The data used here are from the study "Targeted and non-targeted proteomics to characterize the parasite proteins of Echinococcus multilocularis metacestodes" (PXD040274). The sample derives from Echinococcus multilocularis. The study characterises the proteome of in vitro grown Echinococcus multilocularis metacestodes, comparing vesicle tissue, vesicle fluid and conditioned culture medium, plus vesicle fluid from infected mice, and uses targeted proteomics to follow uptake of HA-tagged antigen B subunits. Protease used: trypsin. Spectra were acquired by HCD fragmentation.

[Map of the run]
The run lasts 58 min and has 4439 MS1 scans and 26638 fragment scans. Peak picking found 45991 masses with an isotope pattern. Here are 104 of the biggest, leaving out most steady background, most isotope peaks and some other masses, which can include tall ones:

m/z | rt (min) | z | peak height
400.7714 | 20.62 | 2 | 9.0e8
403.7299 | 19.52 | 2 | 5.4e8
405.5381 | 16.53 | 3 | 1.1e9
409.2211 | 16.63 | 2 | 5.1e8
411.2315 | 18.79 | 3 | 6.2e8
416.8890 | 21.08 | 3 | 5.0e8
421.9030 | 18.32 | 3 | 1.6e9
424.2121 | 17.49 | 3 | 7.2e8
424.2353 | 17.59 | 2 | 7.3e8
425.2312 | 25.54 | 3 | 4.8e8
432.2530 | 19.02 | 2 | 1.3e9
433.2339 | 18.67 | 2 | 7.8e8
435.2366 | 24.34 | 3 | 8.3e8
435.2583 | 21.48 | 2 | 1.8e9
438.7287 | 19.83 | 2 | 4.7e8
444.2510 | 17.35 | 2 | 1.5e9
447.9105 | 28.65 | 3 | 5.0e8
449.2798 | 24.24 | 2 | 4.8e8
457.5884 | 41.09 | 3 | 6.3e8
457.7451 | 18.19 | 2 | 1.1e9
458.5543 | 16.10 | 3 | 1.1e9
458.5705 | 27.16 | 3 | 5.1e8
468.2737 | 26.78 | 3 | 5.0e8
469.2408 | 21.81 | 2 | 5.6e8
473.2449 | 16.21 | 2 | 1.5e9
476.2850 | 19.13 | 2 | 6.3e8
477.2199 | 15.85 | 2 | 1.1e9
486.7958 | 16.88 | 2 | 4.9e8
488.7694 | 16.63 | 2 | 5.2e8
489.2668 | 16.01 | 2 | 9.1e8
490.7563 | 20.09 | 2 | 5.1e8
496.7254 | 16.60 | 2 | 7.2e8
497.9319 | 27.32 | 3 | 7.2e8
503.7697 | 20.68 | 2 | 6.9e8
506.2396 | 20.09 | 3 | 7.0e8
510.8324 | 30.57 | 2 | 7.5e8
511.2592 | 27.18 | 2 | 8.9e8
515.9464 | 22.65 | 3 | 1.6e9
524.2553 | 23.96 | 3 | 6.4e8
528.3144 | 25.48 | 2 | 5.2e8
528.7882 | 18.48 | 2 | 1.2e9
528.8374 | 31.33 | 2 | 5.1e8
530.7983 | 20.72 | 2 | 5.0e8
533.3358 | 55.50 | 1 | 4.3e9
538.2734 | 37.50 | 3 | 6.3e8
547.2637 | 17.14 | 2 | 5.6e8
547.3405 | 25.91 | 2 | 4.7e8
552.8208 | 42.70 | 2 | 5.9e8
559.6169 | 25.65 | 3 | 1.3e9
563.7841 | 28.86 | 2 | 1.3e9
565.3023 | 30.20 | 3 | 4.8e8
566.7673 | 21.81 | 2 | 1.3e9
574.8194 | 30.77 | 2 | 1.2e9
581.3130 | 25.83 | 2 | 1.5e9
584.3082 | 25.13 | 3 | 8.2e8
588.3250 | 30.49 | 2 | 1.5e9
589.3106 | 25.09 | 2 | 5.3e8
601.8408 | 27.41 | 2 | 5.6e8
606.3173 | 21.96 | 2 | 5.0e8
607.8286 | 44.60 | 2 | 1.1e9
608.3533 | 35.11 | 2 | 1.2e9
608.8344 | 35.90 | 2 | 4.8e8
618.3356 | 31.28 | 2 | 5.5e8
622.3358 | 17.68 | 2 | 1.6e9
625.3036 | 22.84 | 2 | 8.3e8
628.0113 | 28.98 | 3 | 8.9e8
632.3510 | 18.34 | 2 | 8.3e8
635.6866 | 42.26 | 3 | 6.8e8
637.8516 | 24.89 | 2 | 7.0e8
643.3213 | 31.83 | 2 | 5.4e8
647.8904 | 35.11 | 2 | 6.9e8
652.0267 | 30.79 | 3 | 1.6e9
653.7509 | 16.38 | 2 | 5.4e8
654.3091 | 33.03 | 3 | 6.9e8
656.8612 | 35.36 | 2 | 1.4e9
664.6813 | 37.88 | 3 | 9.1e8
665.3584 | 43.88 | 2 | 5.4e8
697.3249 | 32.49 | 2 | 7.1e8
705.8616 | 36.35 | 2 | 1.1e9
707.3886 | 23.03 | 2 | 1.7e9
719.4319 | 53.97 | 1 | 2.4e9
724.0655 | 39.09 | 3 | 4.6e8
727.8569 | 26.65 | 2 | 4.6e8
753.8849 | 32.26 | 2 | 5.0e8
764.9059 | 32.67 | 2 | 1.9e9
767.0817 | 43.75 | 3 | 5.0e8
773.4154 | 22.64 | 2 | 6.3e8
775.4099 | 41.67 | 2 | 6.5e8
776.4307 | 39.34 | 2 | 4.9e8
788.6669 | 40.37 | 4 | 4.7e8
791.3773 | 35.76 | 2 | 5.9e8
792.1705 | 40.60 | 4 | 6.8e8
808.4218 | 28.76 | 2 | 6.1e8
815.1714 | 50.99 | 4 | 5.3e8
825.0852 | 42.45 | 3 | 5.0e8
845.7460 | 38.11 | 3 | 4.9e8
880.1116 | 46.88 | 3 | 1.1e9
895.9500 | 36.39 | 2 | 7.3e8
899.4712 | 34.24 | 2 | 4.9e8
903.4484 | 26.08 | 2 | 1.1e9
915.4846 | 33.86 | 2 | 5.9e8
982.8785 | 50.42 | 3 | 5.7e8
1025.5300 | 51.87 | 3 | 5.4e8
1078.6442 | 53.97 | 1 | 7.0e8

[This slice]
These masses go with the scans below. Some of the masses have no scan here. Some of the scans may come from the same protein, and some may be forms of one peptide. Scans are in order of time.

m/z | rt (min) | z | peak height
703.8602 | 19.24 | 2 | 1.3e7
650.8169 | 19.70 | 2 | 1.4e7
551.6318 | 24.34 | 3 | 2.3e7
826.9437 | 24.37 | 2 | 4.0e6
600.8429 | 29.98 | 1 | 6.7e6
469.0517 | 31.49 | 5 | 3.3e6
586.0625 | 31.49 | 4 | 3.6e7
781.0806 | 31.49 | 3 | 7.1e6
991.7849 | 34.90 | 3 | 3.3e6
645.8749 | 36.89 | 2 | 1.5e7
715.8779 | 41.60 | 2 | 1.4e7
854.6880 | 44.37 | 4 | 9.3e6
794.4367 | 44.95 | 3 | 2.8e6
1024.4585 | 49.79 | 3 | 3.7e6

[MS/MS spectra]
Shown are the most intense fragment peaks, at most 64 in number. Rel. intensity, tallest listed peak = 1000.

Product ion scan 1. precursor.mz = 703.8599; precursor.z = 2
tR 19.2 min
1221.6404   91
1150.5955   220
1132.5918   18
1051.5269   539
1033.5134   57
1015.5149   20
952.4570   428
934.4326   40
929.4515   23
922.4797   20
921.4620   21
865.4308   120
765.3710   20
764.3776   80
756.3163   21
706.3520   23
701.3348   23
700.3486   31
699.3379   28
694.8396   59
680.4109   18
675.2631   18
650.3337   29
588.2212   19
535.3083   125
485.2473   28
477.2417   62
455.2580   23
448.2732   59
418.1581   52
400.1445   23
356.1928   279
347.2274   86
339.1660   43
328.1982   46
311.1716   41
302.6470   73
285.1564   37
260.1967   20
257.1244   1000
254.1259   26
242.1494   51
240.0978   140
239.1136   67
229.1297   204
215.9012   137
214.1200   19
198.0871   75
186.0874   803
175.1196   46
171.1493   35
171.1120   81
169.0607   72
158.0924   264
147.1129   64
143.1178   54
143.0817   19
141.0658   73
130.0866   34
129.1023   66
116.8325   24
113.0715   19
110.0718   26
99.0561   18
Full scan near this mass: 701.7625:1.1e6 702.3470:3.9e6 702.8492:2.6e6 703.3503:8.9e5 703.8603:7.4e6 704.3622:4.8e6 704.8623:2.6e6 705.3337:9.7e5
Proposed peptide: NAAVVSTNDSTSLK
Confidence in the match: 99%
Protein: Deoxyhypusine hydroxylase (A0A068Y6U4)
Peak annotations: y1-H2O 129.1023, y1-NH3 130.0866, int(AA) 143.0817, int(AV-CO) 143.1178, y1 147.1129, a2 158.0924, b2-NH3 169.0607, int(AV) 171.1120, b2 186.0874, a3 229.1297, b3-H2O 239.1136, b3-NH3 240.0978, int(AAV) 242.1494, b3 257.1244, y2 260.1967, a4 328.1982, b4-NH3 339.1660, y3 347.2274, b4 356.1928, int(STND) 418.1581, y4 448.2732, b5 455.2580, y5 535.3083, y6 650.3337, y7 764.3776, y8 865.4308, y9 952.4570, y10-H2O 1033.5134, y10 1051.5269, y11-H2O 1132.5918, y11 1150.5955, y12 1221.6404

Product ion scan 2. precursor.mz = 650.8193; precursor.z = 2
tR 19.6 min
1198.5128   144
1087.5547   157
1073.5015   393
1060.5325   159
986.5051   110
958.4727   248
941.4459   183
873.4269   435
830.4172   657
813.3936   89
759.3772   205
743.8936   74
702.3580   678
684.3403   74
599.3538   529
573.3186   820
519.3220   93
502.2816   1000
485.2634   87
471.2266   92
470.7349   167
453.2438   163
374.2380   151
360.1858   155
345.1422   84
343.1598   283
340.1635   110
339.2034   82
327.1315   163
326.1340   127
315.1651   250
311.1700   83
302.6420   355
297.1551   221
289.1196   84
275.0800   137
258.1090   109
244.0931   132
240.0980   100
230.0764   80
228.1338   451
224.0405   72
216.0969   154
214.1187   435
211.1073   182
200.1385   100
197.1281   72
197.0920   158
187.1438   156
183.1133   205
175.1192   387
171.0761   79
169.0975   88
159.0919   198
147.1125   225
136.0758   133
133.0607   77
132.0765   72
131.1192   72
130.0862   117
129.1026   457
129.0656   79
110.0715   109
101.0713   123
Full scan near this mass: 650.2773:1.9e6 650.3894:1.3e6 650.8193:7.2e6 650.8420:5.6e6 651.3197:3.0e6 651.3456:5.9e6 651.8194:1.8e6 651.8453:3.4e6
Proposed peptide: LNDQQEAPMVR
Confidence in the match: 99%
Protein: Deoxyhypusine hydroxylase (A0A068Y6U4)
Peak annotations: imm(Q) 101.0713, int(AP) 169.0975, y1 175.1192, a2 200.1385, b2-NH3 211.1073, int(DQ-CO) 216.0969, b2 228.1338, int(ND) 230.0764, int(QE-H2O) 240.0980, int(DQ) 244.0931, int(QE) 258.1090, a3 315.1651, b3-NH3 326.1340, b3 343.1598, y8-H2O++ 470.7349, b4 471.2266, y4 502.2816, y5 573.3186, y6-H2O 684.3403, y6 702.3580, y7-NH3 813.3936, y7 830.4172, y8-NH3 941.4459, y8 958.4727, y9 1073.5015

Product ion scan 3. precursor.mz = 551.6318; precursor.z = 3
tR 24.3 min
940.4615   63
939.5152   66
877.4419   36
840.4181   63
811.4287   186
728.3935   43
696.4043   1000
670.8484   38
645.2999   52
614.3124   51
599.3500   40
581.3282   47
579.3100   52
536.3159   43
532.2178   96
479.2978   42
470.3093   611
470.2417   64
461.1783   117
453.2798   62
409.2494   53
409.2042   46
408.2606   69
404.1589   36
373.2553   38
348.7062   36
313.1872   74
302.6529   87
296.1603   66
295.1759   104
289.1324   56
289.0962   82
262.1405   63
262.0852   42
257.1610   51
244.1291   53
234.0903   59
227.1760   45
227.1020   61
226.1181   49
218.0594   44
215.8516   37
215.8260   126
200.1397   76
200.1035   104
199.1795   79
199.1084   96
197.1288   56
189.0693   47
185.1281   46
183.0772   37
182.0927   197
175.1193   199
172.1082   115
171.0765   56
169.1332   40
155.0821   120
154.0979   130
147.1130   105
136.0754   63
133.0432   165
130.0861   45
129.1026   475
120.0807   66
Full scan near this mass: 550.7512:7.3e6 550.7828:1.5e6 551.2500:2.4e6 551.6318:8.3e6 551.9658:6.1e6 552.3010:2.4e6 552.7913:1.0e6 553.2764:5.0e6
Proposed peptide: QALLAGC(cam)KDPEPVVR
Confidence in the match: 99%
Protein: Deoxyhypusine hydroxylase (A0A068Y6U4)
Peak annotations: imm(C(cam)) 133.0432, int(PV-CO) 169.1332, a2 172.1082, y1 175.1193, b2-H2O 182.0927, b2-NH3 183.0772, int(AL) 185.1281, int(PV) 197.1288, int(PE-CO) 199.1084, int(LL-CO) 199.1795, b2 200.1035, int(GC(cam)) 218.0594, int(PE) 227.1020, int(LL) 227.1760, int(KD) 244.1291, y2-NH3 257.1610, int(AGC(cam)) 289.0962, int(C(cam)K) 289.1324, b3-H2O 295.1759, b3-NH3 296.1603, b3 313.1872, y6++ 348.7062, y3 373.2553, int(C(cam)KD) 404.1589, b4-H2O 408.2606, b4-NH3 409.2494, y4-NH3 453.2798, int(GC(cam)KD) 461.1783, b9-H2O++ 470.2417, y4 470.3093, b5-H2O 479.2978, b6-H2O 536.3159, y5 599.3500, y11++ 614.3124, y12++ 670.8484, y6 696.4043, y7 811.4287, b9-NH3 940.4615

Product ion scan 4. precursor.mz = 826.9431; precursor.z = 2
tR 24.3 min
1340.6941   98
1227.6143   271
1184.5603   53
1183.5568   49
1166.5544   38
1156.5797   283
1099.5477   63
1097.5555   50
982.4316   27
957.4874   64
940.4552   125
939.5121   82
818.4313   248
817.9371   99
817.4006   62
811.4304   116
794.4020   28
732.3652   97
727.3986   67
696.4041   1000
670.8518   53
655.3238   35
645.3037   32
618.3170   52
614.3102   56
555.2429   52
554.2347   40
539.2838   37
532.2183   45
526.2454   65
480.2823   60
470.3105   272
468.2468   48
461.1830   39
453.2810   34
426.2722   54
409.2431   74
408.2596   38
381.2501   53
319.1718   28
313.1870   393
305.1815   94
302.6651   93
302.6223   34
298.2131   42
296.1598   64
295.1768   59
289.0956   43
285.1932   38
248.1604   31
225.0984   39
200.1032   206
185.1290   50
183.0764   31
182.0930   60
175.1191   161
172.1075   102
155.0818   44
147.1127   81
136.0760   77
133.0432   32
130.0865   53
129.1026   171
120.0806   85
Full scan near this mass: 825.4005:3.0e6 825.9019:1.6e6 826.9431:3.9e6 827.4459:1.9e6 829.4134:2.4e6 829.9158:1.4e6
The same neutral mass as scan 3, in a different charge state and at about the same time. Shared peaks include scan 3's b2, b3, y1, y4, y6, y7, y11++ and y12++.
Proposed peptide: QALLAGC(cam)KDPEPVVR
Confidence in the match: 99%
Protein: Deoxyhypusine hydroxylase (A0A068Y6U4)
Peak annotations: imm(C(cam)) 133.0432, a2 172.1075, y1 175.1191, b2-H2O 182.0930, b2-NH3 183.0764, int(AL) 185.1290, b2 200.1032, a3 285.1932, int(AGC(cam)) 289.0956, b3-H2O 295.1768, b3-NH3 296.1598, int(ALL) 298.2131, b3 313.1870, b4-H2O 408.2596, b4-NH3 409.2431, b4 426.2722, y4-NH3 453.2810, int(GC(cam)KD) 461.1830, y4 470.3105, b5-NH3 480.2823, y11++ 614.3102, y12++ 670.8518, y6 696.4041, y13++ 727.3986, y7-NH3 794.4020, y7 811.4304, parent-H2O++ 817.9371, parent-NH3++ 818.4313, b9-NH3 940.4552, b9 957.4874, y9 1099.5477, y10 1156.5797, b11-NH3 1166.5544, y11 1227.6143, y12 1340.6941

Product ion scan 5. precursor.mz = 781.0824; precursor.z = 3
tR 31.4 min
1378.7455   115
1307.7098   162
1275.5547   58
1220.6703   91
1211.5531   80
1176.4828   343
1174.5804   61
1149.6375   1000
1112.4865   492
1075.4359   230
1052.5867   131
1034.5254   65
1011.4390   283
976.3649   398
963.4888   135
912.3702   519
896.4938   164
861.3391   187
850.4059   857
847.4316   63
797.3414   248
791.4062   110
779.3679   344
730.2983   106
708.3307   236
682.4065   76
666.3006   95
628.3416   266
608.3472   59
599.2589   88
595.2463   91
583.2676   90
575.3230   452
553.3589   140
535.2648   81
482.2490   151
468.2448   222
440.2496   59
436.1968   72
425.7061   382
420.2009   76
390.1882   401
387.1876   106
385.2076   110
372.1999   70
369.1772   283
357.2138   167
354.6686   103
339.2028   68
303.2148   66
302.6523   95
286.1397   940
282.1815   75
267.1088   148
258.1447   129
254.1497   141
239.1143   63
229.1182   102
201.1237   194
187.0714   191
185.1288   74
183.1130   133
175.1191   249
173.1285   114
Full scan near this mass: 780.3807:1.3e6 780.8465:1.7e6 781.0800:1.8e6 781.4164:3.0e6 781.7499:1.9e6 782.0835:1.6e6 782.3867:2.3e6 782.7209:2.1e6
Proposed peptide: HEAAEGLAALASAPGVDVEHIKR
Confidence in the match: 99%
Protein: Deoxyhypusine hydroxylase (A0A068Y6U4)
Peak annotations: y1 175.1191, int(LA) 185.1288, int(EG) 187.0714, int(VE-CO) 201.1237, int(VE) 229.1182, a2 239.1143, int(PGV) 254.1497, b2 267.1088, y2 303.2148, b7++ 354.6686, int(PGVD) 369.1772, b8++ 390.1882, b9++ 425.7061, int(PGVDV) 468.2448, b10++ 482.2490, y4 553.3589, y10++ 575.3230, b6 595.2463, y5 682.4065, b7 708.3307, b8 779.3679, b9 850.4059, y7 896.4938, b10 963.4888, b11 1034.5254, y9 1052.5867, y10 1149.6375, b13-H2O 1174.5804, y11 1220.6703, y12 1307.7098, y13 1378.7455
Likely co-fragmented peptide: VGEVTVDMM(ox)YGGMR [z=2] - b3 286.1397, b4 385.2076, y4 420.2009, y5 583.2676, y6 730.2983, y7 861.3391, y8 976.3649, y9 1075.4359, y10 1176.4828, y11 1275.5547

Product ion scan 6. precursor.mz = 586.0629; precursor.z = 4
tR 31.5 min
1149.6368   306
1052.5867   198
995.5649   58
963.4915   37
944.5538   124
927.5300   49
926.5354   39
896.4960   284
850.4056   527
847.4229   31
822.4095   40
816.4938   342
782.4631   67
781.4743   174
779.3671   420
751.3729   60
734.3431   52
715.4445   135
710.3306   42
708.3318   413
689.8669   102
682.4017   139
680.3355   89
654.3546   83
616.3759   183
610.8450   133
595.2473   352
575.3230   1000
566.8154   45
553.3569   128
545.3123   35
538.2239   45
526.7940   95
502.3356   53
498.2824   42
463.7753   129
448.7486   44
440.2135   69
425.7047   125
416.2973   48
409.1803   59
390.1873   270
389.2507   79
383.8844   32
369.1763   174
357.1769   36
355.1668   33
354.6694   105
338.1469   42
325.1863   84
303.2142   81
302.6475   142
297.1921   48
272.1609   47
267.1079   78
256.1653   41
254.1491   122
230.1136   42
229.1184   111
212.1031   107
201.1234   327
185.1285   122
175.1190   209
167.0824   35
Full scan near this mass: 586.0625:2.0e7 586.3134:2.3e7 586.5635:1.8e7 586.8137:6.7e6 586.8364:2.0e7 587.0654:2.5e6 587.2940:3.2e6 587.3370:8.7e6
Same neutral mass as scan 5, in a different charge state and at about the same time. Recurring here: that scan's y1, y2, y4, y5, y7, y9, y10 and y10++.
Proposed peptide: HEAAEGLAALASAPGVDVEHIKR
Confidence in the match: 99%
Protein: Deoxyhypusine hydroxylase (A0A068Y6U4)
Peak annotations: y1 175.1190, int(LA) 185.1285, int(ASA-H2O) 212.1031, int(ASA) 230.1136, int(PGV) 254.1491, int(LAA) 256.1653, b2 267.1079, int(LAS) 272.1609, y2 303.2142, int(APGV) 325.1863, b3 338.1469, b7++ 354.6694, int(PGVD) 369.1763, y10+++ 383.8844, b8++ 390.1873, b4 409.1803, y3 416.2973, b9++ 425.7047, y7++ 448.7486, y8++ 498.2824, y9++ 526.7940, b5 538.2239, y16+++ 545.3123, y4 553.3569, y10-NH3++ 566.8154, y10++ 575.3230, b6 595.2473, y11++ 610.8450, y12++ 654.3546, a7 680.3355, y5 682.4017, y13++ 689.8669, b7 708.3318, a8 751.3729, b8 779.3671, y6 781.4743, a9 822.4095, b9 850.4056, y7 896.4960, b10 963.4915, y8 995.5649, y9 1052.5867, y10 1149.6368
Likely co-fragmented peptide: DLQTINITVR [z=2] - b2 229.1184, b3 357.1769, y6 715.4445, y7 816.4938, y8 944.5538

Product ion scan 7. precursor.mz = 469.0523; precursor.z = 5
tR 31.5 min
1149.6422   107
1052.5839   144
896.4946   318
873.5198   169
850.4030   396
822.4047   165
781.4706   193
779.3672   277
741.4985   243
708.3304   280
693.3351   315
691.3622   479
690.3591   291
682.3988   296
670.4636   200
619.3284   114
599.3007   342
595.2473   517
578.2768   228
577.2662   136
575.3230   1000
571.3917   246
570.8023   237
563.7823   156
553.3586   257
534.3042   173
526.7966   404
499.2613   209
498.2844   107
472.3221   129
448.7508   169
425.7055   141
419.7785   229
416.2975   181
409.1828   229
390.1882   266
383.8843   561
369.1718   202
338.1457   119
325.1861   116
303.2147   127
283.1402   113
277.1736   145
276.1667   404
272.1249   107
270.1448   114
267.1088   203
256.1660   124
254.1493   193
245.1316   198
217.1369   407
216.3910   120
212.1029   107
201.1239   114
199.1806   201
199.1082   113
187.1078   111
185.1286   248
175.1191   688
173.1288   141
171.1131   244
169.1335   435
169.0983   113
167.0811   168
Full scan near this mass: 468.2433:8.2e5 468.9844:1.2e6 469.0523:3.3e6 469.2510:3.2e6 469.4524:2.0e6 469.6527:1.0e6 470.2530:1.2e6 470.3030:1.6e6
The same neutral mass as scan 5, at another charge and at about the same time. Recurring here: that scan's y1, y2, y4, y5, y7, y9, y10 and y10++.
Proposed peptide: HEAAEGLAALASAPGVDVEHIKR
Confidence in the match: 99%
Protein: Deoxyhypusine hydroxylase (A0A068Y6U4)
Peak annotations: int(AP) 169.0983, int(GL) 171.1131, y1 175.1191, int(LA) 185.1286, int(PGV) 254.1493, int(LAA) 256.1660, b2 267.1088, int(EAA) 272.1249, y2 303.2147, int(APGV) 325.1861, b3 338.1457, y10+++ 383.8843, b8++ 390.1882, b4 409.1828, y3 416.2975, b9++ 425.7055, y7++ 448.7508, y8++ 498.2844, y9++ 526.7966, y4 553.3586, y10++ 575.3230, b6 595.2473, y5 682.3988, b7 708.3304, b8 779.3672, y6 781.4706, a9 822.4047, b9 850.4030, y7 896.4946, y9 1052.5839, y10 1149.6422

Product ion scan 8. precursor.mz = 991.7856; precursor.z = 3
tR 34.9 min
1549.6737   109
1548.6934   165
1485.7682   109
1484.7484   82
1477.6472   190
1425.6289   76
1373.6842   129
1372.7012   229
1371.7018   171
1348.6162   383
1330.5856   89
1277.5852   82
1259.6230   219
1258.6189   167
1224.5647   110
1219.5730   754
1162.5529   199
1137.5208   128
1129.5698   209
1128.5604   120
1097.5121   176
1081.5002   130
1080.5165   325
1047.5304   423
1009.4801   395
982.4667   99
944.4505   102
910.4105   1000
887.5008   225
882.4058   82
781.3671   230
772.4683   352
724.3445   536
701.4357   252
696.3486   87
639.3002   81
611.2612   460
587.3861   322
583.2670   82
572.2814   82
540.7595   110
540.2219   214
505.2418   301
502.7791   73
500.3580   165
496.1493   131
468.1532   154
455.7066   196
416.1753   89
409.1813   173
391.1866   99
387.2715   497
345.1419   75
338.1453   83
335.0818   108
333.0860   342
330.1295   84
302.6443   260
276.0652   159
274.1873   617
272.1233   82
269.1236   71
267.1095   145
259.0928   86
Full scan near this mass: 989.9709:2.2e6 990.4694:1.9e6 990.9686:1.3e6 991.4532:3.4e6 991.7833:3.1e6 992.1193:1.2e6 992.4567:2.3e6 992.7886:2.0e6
Proposed peptide: HEAAMALGEVAGSAEAEEGDC(cam)DANSLIVR with an M+1 precursor
Confidence in the match: 99%
Protein: Deoxyhypusine hydroxylase (A0A068Y6U4)
Peak annotations: int(EE) 259.0928, b2 267.1095, int(EAA) 272.1233, y2 274.1873, int(DC(cam)) 276.0652, int(EAE) 330.1295, int(GDC(cam)) 333.0860, b3 338.1453, int(GSAE) 345.1419, y3 387.2715, b8++ 391.1866, b4 409.1813, b9++ 455.7066, y4 500.3580, b10++ 505.2418, b5 540.2219, b11++ 540.7595, a6 583.2670, y5 587.3861, b6 611.2612, b14-H2O++ 639.3002, a7 696.3486, y6 701.4357, b7 724.3445, y7 772.4683, b8 781.3671, y8 887.5008, b9 910.4105, b10 1009.4801, y9 1047.5304, b11 1080.5165, b12 1137.5208, y10 1162.5529, y11 1219.5730, b13 1224.5647, b14-H2O 1277.5852, y12 1348.6162, y13 1477.6472, y14 1548.6934

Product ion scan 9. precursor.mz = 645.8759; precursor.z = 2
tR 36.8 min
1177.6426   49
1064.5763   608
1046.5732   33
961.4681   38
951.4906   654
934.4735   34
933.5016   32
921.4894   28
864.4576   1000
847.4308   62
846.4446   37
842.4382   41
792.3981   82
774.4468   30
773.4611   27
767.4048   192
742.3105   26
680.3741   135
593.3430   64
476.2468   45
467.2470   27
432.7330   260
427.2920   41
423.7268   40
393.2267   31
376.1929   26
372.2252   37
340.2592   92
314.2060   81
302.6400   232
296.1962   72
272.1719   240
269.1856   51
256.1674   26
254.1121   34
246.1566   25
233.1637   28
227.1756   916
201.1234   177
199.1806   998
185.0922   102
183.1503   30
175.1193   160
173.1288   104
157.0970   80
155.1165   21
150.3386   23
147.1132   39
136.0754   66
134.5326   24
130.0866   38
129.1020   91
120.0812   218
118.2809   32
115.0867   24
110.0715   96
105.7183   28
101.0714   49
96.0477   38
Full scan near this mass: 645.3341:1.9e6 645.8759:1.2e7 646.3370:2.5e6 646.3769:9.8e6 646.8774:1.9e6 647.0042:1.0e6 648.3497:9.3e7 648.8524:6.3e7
Proposed peptide: ILLSPSSSLFAR
Confidence in the match: 99%
Protein: Deoxyhypusine hydroxylase (A0A068Y6U4)
Peak annotations: imm(F) 120.0812, int(SP-CO) 157.0970, int(LS-CO) 173.1288, y1 175.1193, int(SP) 185.0922, a2 199.1806, int(LS) 201.1234, b2 227.1756, y2 246.1566, int(LLS-H2O) 296.1962, int(LLS) 314.2060, b3 340.2592, y3 393.2267, y8-H2O++ 423.7268, b4 427.2920, y8++ 432.7330, y9-H2O++ 467.2470, y9++ 476.2468, y5 593.3430, y6 680.3741, y7 767.4048, y8-H2O 846.4446, y8-NH3 847.4308, y8 864.4576, y9 951.4906, y10-H2O 1046.5732, y10 1064.5763

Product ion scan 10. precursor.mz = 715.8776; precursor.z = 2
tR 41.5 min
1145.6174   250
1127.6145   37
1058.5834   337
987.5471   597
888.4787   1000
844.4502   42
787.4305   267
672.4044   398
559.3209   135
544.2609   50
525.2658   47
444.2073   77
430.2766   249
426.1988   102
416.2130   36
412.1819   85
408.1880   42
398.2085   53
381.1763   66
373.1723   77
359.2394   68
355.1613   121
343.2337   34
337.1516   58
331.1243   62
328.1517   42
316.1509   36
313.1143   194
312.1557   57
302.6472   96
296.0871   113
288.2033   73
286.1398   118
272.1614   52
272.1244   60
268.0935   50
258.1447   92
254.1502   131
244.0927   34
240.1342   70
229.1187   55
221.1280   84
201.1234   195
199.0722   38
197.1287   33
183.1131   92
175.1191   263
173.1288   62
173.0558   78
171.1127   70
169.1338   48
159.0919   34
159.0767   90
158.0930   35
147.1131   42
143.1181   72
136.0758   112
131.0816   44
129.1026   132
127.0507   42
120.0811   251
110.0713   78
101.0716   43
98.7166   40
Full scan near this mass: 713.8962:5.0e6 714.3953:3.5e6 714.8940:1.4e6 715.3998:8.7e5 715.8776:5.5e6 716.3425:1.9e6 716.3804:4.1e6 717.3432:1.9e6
Proposed peptide: GDLSAVTDLEAALR
Confidence in the match: 99%
Protein: Deoxyhypusine hydroxylase (A0A068Y6U4)
Peak annotations: int(SA-CO) 131.0816, int(AV-CO) 143.1181, y1-NH3 158.0930, int(SA) 159.0767, int(AV) 171.1127, b2 173.0558, int(LS-CO) 173.1288, y1 175.1191, int(LS-H2O) 183.1131, int(LS) 201.1234, int(DL) 229.1187, int(LSA-H2O) 254.1502, a3 258.1447, int(EAA) 272.1244, int(LSA) 272.1614, b3 286.1398, y2 288.2033, int(DLS) 316.1509, b4-H2O 355.1613, y3 359.2394, b4 373.1723, a5 416.2130, b5-H2O 426.1988, y4 430.2766, b5 444.2073, b6-H2O 525.2658, y5 559.3209, y6 672.4044, y7 787.4305, y8 888.4787, y9 987.5471, y10 1058.5834, y11-H2O 1127.6145, y11 1145.6174

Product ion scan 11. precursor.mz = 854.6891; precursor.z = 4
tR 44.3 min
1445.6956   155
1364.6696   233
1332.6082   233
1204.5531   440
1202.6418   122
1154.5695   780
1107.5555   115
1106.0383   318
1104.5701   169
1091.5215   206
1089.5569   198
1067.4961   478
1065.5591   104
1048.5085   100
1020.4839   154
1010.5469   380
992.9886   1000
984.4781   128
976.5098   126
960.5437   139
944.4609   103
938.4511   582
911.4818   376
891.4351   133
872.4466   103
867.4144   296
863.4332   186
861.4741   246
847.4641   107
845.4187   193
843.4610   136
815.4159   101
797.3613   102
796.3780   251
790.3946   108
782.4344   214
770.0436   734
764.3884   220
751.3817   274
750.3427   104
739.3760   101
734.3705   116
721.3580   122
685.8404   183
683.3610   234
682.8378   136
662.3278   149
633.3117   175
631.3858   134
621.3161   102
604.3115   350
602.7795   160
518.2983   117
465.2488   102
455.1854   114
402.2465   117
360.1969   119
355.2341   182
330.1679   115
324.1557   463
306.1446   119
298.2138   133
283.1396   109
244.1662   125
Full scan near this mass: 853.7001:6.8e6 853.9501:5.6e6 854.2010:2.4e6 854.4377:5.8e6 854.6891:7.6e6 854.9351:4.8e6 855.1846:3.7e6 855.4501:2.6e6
Proposed peptide: LLAAYVTEVFPPEPGSNALLQHEAAYC(cam)LGQR with an M+1 precursor
Confidence in the match: 99%
Protein: Deoxyhypusine hydroxylase (A0A068Y6U4)
Peak annotations: b3 298.2138, int(AAY) 306.1446, int(PPE) 324.1557, int(VTE) 330.1679, int(LLQ) 355.2341, y3 360.1969, y10++ 602.7795, b6 631.3858, y5 633.3117, y18+++ 662.3278, y21+++ 770.0436, y6 796.3780, y14++ 815.4159, b8-H2O 843.4610, b8 861.4741, y15-H2O++ 863.4332, y7 867.4144, y8 938.4511, y17++ 944.4609, b9 960.5437, y18-NH3++ 984.4781, y18++ 992.9886, y19-H2O++ 1048.5085, y9 1067.4961, y20++ 1106.0383, y21++ 1154.5695, y10 1204.5531, y11 1332.6082, y12 1445.6956

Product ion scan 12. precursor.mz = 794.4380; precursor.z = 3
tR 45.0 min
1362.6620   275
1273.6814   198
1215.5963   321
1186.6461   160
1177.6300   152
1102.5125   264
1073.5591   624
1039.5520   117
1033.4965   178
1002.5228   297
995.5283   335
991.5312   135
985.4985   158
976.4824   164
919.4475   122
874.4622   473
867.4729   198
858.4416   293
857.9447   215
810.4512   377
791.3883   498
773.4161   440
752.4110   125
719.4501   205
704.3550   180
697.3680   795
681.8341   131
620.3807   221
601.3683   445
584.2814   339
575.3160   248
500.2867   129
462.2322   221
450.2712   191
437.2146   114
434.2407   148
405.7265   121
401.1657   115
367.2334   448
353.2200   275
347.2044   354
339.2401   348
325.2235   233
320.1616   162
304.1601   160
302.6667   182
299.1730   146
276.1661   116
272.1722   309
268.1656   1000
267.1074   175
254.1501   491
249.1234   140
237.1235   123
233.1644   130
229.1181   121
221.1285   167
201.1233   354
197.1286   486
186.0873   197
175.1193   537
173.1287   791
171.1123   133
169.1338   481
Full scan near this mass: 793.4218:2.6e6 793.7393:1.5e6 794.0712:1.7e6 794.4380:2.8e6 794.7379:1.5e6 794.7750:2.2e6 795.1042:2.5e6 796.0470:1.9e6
Proposed peptide: HEVAFILGQLSIAQTGDALIER
Confidence in the match: 90%
Protein: Deoxyhypusine hydroxylase (A0A068Y6U4)
Peak annotations: y1 175.1193, b2 267.1074, int(LGQ) 299.1730, y2 304.1601, b7++ 405.7265, b8++ 434.2407, b4 437.2146, b5 584.2814, y5 601.3683, b6 697.3680, y7 773.4161, b7 810.4512, b8 867.4729, y8 874.4622, y9-NH3 985.4985, b9 995.5283, y9 1002.5228, y10 1073.5591, b11-H2O 1177.6300, y11 1186.6461, y12 1273.6814

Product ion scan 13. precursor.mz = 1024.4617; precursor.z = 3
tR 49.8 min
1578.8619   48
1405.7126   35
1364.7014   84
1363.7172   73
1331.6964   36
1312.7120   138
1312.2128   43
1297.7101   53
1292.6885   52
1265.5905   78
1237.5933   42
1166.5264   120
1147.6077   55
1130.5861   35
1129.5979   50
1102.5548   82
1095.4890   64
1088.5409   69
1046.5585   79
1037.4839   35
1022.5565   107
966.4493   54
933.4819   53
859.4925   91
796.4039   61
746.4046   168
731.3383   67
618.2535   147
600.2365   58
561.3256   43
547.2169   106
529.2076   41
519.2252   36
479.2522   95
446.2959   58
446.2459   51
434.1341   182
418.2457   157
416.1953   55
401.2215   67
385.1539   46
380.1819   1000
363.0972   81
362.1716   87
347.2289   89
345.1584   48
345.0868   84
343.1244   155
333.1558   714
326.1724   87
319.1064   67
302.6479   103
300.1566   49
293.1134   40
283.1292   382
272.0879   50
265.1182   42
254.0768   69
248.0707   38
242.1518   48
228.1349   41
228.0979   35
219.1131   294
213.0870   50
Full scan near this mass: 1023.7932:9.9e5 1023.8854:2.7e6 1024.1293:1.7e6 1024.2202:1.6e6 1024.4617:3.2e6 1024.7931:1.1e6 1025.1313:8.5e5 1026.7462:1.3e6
Proposed peptide: DSC(cam)ALALDMADYVASNDRFQFAEVPTY with an M+2 precursor
Confidence in the match: 90%
Protein: Deoxyhypusine hydroxylase (A0A068Y6U4)
Peak annotations: y2-H2O 265.1182, y2 283.1292, int(ALD) 300.1566, int(SC(cam)A) 319.1064, int(EVP) 326.1724, b3-H2O 345.0868, int(C(cam)AL) 345.1584, y3-H2O 362.1716, b3 363.0972, y3 380.1819, int(C(cam)ALA) 416.1953, b4 434.1341, y4 479.2522, a5 519.2252, b5-H2O 529.2076, b5 547.2169, b6 618.2535, b7 731.3383

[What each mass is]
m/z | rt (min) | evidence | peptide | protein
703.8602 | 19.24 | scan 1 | NAAVVSTNDSTSLK | Deoxyhypusine hydroxylase (A0A068Y6U4)
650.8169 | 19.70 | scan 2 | LNDQQEAPMVR | Deoxyhypusine hydroxylase (A0A068Y6U4)
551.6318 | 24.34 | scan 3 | QALLAGC(cam)KDPEPVVR | Deoxyhypusine hydroxylase (A0A068Y6U4)
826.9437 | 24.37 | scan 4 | QALLAGC(cam)KDPEPVVR | Deoxyhypusine hydroxylase (A0A068Y6U4)
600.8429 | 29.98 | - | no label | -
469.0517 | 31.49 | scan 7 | HEAAEGLAALASAPGVDVEHIKR | Deoxyhypusine hydroxylase (A0A068Y6U4)
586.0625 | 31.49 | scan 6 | HEAAEGLAALASAPGVDVEHIKR | Deoxyhypusine hydroxylase (A0A068Y6U4)
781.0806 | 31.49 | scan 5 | HEAAEGLAALASAPGVDVEHIKR | Deoxyhypusine hydroxylase (A0A068Y6U4)
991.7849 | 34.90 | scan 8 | HEAAMALGEVAGSAEAEEGDC(cam)DANSLIVR with an M+1 precursor | Deoxyhypusine hydroxylase (A0A068Y6U4)
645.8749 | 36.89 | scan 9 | ILLSPSSSLFAR | Deoxyhypusine hydroxylase (A0A068Y6U4)
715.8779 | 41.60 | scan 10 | GDLSAVTDLEAALR | Deoxyhypusine hydroxylase (A0A068Y6U4)
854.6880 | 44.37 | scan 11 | LLAAYVTEVFPPEPGSNALLQHEAAYC(cam)LGQR with an M+1 precursor | Deoxyhypusine hydroxylase (A0A068Y6U4)
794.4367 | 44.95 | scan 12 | HEVAFILGQLSIAQTGDALIER | Deoxyhypusine hydroxylase (A0A068Y6U4)
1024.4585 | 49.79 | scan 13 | DSC(cam)ALALDMADYVASNDRFQFAEVPTY with an M+2 precursor | Deoxyhypusine hydroxylase (A0A068Y6U4)

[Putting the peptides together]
- Scans 1, 2, 3, 4, 5, 6, 7, 8, 9, 10, 11, 12 and 13: 10 peptides of Deoxyhypusine hydroxylase (A0A068Y6U4). These scans cover residues 50-94, 104-126, 195-206, 215-228, 251-312 and 315-356 of its 356 residues.